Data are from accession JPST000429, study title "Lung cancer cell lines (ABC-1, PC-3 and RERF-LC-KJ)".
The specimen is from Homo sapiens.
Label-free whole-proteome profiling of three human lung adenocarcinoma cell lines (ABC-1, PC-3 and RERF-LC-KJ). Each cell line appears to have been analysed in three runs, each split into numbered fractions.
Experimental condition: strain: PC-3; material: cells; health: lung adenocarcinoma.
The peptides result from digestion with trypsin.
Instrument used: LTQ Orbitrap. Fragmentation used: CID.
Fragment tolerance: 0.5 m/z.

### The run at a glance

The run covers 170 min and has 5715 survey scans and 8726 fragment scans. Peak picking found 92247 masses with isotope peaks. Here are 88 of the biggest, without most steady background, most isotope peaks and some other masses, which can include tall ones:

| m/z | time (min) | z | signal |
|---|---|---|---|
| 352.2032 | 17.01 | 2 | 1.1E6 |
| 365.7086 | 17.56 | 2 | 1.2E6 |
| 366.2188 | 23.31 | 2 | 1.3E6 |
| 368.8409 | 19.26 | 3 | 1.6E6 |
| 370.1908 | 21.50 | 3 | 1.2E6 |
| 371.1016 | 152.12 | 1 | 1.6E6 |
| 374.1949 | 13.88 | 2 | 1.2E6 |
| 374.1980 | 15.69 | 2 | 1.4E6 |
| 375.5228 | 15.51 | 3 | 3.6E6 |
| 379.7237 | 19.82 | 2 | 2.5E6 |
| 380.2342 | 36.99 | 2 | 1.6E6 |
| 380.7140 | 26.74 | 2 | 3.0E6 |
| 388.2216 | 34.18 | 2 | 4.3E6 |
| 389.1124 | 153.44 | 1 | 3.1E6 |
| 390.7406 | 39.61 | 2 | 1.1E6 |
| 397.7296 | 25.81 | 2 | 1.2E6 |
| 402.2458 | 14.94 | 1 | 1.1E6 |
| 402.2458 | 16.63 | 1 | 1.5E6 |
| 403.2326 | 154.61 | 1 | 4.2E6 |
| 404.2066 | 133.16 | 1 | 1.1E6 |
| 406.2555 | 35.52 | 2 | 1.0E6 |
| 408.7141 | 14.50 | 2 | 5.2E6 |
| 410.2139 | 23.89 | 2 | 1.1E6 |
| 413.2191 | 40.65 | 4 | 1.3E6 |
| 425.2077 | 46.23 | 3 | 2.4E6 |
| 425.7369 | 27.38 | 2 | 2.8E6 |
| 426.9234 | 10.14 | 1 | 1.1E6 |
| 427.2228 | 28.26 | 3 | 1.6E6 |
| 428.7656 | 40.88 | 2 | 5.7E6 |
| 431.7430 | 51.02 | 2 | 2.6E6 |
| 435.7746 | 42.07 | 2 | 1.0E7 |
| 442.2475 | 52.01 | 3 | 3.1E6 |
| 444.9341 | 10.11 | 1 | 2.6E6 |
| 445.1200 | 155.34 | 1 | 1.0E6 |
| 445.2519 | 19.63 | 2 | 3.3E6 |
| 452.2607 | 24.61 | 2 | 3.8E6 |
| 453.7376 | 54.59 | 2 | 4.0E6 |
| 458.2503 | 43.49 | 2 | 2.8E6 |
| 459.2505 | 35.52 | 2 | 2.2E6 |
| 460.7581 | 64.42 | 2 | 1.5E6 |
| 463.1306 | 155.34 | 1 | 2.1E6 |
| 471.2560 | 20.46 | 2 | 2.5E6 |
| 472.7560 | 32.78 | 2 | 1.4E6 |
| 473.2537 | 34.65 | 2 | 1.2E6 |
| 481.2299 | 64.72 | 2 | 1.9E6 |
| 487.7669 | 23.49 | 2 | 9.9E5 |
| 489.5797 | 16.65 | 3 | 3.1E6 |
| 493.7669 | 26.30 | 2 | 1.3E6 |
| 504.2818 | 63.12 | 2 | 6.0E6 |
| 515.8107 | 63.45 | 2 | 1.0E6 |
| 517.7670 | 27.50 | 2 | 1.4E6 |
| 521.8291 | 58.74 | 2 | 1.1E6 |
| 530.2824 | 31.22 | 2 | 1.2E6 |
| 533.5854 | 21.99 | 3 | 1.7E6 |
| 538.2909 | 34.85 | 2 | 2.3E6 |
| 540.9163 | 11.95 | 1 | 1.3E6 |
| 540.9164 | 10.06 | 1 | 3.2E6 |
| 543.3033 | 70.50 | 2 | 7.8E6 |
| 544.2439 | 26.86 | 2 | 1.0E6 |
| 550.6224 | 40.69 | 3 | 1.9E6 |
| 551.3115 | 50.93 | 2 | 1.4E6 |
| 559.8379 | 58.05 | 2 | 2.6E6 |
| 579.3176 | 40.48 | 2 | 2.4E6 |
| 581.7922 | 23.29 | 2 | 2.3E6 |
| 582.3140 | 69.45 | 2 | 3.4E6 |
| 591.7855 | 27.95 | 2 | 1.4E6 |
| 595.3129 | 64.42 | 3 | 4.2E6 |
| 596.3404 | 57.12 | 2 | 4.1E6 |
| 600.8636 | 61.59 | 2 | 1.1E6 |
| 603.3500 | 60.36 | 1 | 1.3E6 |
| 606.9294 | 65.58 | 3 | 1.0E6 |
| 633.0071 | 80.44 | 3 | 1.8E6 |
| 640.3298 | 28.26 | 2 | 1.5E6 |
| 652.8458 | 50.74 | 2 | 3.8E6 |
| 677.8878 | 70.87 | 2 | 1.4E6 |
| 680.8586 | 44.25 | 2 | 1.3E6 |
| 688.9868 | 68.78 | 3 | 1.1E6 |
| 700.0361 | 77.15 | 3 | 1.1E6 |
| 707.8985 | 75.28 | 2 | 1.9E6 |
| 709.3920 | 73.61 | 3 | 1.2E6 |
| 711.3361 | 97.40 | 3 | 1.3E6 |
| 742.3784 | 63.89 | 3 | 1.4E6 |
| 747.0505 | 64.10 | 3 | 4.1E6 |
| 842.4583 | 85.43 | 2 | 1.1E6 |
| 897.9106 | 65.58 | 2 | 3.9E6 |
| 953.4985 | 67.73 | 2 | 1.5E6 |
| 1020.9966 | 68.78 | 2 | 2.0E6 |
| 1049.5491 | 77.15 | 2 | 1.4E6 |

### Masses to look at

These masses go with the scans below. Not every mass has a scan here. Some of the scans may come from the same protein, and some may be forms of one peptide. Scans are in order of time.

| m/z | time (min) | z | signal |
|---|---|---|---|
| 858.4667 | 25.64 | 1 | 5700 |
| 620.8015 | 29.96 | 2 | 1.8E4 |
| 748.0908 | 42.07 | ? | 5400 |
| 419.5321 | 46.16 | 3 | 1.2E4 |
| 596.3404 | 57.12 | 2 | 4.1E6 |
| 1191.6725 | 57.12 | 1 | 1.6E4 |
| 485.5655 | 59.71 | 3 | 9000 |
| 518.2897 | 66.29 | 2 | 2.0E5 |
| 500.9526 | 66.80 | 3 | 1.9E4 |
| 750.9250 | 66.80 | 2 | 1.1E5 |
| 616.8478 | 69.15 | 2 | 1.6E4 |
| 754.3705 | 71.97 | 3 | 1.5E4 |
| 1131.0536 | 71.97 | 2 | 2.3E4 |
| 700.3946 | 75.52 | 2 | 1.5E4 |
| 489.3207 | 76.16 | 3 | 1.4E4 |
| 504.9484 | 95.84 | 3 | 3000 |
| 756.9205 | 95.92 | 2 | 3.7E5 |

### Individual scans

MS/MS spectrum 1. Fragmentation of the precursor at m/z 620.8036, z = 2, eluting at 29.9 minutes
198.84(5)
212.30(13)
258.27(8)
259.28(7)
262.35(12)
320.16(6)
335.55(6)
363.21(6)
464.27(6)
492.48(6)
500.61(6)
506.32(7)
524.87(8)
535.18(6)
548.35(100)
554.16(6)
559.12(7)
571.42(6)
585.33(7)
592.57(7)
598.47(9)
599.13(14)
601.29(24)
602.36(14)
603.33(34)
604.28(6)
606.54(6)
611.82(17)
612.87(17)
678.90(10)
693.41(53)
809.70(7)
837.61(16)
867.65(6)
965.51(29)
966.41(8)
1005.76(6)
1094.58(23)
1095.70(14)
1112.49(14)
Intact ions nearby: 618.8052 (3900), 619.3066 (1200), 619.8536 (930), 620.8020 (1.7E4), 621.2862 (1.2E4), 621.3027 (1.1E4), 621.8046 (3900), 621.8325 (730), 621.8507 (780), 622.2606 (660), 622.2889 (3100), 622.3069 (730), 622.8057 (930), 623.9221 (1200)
Peak labels:
y6 693.41
b2 320.16
b4 548.35
b7 837.61
b8 965.51
b9 1094.58
y2-18 258.27
precursor-18^2 611.82
b8 iso1 966.41
b9 iso1 1095.70
Best match: RYLDSAMQEK
Confidence: secure, 99%
Source protein: Chloride intracellular channel protein 3 (CLIC3, O95833)

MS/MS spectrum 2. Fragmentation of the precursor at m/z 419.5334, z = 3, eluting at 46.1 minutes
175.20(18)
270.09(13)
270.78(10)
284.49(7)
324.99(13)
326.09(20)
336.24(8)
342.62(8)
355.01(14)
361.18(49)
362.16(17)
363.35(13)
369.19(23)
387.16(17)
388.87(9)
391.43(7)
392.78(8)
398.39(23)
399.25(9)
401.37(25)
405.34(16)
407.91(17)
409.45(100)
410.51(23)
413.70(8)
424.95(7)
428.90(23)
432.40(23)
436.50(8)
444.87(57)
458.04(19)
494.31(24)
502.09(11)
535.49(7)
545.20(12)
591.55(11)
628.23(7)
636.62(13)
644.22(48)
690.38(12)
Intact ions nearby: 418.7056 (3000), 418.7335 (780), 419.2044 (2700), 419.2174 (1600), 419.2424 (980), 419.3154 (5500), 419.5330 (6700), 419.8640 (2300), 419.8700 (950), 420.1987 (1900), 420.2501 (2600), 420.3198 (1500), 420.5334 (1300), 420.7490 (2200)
Peak labels: none
Best match: no peptide assigned

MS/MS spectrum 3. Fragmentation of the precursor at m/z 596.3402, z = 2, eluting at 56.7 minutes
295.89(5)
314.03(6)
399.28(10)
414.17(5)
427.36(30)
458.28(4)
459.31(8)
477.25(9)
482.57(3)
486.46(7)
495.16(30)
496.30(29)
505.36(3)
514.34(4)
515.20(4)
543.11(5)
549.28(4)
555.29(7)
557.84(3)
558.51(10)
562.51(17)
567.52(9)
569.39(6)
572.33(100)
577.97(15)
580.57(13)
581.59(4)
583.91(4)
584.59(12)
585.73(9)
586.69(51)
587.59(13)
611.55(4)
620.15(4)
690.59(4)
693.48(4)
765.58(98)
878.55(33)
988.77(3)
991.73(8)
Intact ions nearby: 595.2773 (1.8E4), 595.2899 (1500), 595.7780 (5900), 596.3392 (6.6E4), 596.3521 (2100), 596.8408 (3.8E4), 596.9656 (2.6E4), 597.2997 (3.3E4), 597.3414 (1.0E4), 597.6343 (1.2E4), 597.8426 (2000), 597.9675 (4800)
Peak labels:
y5 505.36
y7 765.58
y8 878.55
y9 991.73
b4 427.36
b5-18 572.33
a4 399.28
a5 562.51
Best match: LSILYPATTGR
Confidence: probable, 90%
Source protein: Peroxiredoxin-6 (PRDX6, P30041)

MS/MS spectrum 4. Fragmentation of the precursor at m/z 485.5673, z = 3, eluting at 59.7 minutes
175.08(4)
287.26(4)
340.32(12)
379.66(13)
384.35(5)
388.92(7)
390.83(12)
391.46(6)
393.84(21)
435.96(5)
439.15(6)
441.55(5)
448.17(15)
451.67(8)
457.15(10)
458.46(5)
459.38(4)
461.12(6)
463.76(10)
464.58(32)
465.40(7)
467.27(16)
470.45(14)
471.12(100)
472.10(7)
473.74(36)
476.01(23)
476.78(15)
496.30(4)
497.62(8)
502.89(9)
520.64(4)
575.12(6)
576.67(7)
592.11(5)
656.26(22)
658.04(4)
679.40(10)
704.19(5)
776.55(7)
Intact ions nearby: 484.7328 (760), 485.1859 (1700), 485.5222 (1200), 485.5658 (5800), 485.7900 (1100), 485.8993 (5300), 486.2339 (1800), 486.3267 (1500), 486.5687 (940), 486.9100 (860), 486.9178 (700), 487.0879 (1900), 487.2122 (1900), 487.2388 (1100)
Peak labels: none
Best match: no confident match

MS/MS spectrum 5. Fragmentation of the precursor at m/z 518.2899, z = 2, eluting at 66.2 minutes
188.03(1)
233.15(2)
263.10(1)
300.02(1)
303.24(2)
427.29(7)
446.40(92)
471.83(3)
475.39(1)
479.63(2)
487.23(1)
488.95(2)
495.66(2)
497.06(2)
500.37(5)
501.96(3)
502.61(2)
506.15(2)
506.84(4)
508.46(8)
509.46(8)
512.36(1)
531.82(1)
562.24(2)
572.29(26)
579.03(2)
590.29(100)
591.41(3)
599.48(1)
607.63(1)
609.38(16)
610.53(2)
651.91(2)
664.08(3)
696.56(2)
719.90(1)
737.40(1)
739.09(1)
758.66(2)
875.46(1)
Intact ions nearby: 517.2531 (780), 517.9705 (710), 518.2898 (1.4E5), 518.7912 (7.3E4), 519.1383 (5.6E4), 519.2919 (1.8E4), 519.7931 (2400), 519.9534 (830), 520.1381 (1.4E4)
Peak labels:
y5 446.40
y6 609.38
b4 427.29
b5 590.29
b7 758.66
b5-18 572.29
precursor-18^2 509.46
y6 iso1 610.53
Best match: LSILYPATTG
Confidence: uncertain, 60%
Close rivals: another sequence or form (uncertain, 40%)
Source protein: Peroxiredoxin-6 (PRDX6, P30041), if the peptide is right

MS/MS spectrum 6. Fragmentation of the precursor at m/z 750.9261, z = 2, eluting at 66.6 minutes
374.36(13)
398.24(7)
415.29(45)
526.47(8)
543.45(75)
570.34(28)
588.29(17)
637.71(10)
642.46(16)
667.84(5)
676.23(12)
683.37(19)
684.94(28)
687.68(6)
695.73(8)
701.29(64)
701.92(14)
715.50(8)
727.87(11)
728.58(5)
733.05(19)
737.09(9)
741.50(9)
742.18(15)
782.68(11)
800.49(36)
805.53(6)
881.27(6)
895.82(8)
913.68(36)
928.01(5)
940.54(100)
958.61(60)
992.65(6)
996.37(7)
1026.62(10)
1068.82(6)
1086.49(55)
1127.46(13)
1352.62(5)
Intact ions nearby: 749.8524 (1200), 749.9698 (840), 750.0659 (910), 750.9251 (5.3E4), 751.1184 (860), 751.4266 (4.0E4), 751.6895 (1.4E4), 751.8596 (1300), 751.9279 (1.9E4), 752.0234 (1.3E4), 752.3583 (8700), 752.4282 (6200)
Peak labels:
y4 415.29
y5 543.45
y6 642.46
y8 800.49
y9 913.68
y10 1026.62
y11 1127.46
b3 374.36
b5 588.29
b6 701.29
b9 958.61
b10 1086.49
b13^2 684.94
y4-17 398.24
y5-17 526.47
b5-18 570.34
b6-18 683.37
b9-18 940.54
b10-18 1068.82
precursor-18^2 742.18
Best match: M[+15.9949]LITILGTVKPNAN
Confidence: secure, 99%
Source protein: Galectin-3 (LGALS3, P17931)

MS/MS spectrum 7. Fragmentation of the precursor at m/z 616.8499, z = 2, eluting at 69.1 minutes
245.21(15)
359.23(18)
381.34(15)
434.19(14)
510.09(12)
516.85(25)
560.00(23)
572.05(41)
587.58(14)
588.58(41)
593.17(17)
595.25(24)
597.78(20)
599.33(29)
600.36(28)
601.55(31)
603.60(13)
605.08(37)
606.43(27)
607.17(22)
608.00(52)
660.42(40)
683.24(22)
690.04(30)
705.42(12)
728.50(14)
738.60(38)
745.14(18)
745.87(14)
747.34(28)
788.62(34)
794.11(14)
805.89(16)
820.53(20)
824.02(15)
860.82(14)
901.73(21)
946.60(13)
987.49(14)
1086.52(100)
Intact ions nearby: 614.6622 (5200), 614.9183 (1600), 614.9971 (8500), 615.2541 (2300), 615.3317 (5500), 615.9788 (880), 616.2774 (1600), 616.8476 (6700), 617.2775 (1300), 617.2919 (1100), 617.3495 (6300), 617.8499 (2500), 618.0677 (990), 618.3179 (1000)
Peak labels: none
Best match: no peptide assigned

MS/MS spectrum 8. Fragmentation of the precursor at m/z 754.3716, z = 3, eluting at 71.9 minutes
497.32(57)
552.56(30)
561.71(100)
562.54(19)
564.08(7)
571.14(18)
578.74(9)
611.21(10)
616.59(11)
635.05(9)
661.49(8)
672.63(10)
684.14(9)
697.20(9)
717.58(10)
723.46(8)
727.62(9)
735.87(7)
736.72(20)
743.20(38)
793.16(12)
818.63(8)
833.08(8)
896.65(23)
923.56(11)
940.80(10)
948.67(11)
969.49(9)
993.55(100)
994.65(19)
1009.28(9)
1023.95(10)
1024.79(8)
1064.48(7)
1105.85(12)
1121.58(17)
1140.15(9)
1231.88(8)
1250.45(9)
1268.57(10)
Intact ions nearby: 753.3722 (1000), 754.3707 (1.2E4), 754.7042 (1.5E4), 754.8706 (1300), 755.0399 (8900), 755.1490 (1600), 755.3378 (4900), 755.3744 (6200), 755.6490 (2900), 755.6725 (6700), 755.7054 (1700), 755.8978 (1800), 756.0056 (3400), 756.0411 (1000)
Peak labels:
y7 896.65
y8 993.55
y9 1121.58
y10^2 611.21
y11^2 661.49
y12^2 697.20
b9 940.80
b11^2 571.14
b12^2 635.05
b16^2 833.08
b9-17 923.56
y8^2 or b5-17 497.32
y9^2 or b11-18^2 561.71
y8 iso1 994.65
Best match: LNATNIELATVQPGQNFHM[+15.9949]F
Confidence: probable, 90%
Source protein: Proteasome subunit alpha type-5 (PSMA5, P28066)

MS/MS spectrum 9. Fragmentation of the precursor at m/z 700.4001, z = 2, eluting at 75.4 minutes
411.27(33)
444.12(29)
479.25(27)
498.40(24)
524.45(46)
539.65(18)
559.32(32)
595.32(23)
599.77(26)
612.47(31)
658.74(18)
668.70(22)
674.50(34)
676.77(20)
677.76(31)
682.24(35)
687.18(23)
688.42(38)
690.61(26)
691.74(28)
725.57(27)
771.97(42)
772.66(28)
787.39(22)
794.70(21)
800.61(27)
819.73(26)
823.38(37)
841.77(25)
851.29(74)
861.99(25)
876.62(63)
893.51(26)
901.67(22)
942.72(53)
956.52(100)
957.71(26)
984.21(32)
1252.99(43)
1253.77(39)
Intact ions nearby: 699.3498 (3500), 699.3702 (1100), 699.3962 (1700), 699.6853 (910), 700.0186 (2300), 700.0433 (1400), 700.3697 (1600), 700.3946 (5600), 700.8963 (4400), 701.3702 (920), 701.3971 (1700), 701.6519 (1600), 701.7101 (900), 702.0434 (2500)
Peak labels:
y4 444.12
y5 559.32
y8 876.62
b4 411.27
b5 524.45
b8 841.77
b9 956.52
precursor-18^2 691.74
b9 iso1 957.71
Best match: LAILLGM[+15.9949]LDPAEK
Confidence: secure, 98%
Source protein: Peroxiredoxin-6 (PRDX6, P30041)

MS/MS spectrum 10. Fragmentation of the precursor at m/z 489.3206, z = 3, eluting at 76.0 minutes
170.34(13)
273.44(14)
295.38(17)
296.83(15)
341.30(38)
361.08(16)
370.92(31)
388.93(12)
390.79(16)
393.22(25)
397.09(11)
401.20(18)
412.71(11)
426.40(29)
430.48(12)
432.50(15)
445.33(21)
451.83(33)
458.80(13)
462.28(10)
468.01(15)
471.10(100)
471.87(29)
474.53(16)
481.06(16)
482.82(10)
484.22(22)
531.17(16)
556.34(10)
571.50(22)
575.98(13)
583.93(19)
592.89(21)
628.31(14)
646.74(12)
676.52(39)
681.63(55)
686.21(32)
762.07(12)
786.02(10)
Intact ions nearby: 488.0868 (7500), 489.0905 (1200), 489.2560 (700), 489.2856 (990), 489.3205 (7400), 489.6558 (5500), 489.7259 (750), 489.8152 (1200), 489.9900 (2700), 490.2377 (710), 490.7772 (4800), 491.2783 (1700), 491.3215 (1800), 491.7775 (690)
Peak labels: none
Best match: no peptide assigned

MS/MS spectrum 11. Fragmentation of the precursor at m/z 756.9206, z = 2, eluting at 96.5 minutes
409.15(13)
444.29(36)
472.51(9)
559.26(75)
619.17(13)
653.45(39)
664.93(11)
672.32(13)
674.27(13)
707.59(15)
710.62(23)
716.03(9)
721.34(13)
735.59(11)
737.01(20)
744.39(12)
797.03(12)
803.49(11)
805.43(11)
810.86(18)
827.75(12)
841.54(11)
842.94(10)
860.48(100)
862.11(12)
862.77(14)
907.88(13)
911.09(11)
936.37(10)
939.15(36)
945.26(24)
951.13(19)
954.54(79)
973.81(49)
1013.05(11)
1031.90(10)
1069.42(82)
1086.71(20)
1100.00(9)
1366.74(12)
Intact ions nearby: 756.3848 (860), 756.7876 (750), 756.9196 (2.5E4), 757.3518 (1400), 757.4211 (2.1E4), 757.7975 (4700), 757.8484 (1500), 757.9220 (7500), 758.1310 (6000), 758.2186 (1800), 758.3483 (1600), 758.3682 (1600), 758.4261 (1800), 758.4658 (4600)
Relative to scan 9, the neutral mass is about 113.04 Da heavier. Shared peaks include that scan's y4 and y5. Shifted by that mass: that scan's b8 to 954.54 (b9 here), b9 to 1069.42 (b10 here).
Peak labels:
y4 444.29
y5 559.26
y6 672.32
y7 803.49
y8 860.48
y9 973.81
y10 1086.71
b6 653.45
b7 710.62
b8 841.54
b9 954.54
b10 1069.42
b13 1366.74
b4-18 409.15
Best match: ELAILLGMLDPAEK
Confidence: secure, 99%
Source protein: Peroxiredoxin-6 (PRDX6, P30041)

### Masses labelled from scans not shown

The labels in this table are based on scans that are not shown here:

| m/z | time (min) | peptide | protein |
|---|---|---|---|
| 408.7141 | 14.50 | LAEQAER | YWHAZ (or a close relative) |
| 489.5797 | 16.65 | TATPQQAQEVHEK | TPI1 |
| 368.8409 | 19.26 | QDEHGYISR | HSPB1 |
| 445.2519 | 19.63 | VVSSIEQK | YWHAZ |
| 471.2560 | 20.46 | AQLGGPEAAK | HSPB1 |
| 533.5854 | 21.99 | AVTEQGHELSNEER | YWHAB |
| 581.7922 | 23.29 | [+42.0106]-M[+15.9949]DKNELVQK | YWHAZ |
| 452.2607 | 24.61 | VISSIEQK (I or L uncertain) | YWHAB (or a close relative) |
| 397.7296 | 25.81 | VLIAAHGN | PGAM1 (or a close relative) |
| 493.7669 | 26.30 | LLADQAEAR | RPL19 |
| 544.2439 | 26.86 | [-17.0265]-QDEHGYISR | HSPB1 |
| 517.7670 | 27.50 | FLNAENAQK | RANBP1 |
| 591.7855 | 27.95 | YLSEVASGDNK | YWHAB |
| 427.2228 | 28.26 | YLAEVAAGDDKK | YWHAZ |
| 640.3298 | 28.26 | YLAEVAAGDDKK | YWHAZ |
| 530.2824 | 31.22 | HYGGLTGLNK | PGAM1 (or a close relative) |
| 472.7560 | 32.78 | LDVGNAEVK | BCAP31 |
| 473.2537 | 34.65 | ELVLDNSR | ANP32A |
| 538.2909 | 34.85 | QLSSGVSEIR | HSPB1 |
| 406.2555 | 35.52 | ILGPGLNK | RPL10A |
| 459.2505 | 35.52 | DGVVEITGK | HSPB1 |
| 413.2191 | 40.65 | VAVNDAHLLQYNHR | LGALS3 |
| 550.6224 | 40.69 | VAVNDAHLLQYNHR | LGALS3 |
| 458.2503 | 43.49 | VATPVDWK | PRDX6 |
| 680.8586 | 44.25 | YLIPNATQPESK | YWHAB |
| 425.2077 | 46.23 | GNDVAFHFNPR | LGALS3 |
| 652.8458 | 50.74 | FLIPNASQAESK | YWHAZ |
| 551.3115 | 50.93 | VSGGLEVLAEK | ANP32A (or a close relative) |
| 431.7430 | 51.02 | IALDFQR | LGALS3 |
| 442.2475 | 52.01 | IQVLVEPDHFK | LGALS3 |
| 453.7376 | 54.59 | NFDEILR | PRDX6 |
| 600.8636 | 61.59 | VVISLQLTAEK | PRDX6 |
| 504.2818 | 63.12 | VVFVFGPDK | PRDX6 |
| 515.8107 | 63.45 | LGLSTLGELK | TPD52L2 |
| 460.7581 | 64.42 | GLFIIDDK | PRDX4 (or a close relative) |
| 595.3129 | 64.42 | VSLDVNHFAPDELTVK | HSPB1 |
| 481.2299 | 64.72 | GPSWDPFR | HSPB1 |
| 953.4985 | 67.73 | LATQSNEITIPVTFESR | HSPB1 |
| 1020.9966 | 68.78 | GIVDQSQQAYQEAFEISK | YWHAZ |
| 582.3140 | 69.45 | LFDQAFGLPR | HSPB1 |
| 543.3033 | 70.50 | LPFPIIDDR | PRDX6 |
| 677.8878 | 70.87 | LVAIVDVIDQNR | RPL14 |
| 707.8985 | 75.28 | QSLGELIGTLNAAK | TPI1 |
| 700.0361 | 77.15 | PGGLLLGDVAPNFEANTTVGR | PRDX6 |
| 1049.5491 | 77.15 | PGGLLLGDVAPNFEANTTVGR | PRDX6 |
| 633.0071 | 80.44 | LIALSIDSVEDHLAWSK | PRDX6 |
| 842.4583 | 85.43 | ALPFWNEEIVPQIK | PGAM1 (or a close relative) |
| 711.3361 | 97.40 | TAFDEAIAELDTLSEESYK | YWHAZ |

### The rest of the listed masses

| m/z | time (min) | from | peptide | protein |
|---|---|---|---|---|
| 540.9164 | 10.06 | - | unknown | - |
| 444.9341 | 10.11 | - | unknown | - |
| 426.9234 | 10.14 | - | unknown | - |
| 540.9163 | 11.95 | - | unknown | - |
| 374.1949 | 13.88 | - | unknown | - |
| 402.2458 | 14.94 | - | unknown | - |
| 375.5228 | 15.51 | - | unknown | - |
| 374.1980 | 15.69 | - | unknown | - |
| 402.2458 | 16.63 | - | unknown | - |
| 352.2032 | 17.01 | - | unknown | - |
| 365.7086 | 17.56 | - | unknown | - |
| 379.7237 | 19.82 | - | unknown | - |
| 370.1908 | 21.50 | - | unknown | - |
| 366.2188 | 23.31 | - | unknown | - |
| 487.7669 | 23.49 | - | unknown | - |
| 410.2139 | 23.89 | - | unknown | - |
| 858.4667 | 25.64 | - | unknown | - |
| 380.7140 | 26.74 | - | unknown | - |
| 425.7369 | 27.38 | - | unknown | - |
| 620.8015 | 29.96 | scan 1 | RYLDSAMQEK | CLIC3 |
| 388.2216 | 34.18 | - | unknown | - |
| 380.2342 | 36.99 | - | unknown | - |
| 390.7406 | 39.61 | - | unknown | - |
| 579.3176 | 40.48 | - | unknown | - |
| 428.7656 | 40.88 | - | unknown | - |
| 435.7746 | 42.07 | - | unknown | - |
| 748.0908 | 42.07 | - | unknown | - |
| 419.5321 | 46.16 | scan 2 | unknown | - |
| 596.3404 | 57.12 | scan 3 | LSILYPATTGR | PRDX6 |
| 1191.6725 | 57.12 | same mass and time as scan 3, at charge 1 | LSILYPATTGR | PRDX6 |
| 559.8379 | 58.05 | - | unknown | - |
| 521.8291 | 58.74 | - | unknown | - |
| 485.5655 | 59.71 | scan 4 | unknown | - |
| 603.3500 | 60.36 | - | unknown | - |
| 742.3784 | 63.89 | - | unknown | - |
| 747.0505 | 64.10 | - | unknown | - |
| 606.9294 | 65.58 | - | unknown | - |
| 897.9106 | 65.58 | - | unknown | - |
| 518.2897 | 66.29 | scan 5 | LSILYPATTG (uncertain) | PRDX6, if the peptide is right |
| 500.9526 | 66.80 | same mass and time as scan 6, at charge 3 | M[+15.9949]LITILGTVKPNAN | LGALS3 |
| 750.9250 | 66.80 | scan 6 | M[+15.9949]LITILGTVKPNAN | LGALS3 |
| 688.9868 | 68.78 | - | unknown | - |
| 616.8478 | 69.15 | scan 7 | unknown | - |
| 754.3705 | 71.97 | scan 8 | LNATNIELATVQPGQNFHM[+15.9949]F | PSMA5 |
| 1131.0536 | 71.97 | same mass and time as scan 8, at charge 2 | LNATNIELATVQPGQNFHM[+15.9949]F | PSMA5 |
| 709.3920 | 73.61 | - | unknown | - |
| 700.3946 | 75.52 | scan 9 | LAILLGM[+15.9949]LDPAEK | PRDX6 |
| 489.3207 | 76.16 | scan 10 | unknown | - |
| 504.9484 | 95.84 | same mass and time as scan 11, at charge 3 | ELAILLGMLDPAEK | PRDX6 |
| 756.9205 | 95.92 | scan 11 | ELAILLGMLDPAEK | PRDX6 |
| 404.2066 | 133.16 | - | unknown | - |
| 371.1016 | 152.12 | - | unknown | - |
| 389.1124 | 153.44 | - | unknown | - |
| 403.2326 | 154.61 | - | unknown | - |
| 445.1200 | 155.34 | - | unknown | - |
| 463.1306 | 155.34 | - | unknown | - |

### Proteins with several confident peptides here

- Scans 3, 9 and 11: 3 peptides of Peroxiredoxin-6 (PRDX6, P30041). These scans cover residues 109-122 and 145-155 of its 224 residues. Scan 5 may belong here too.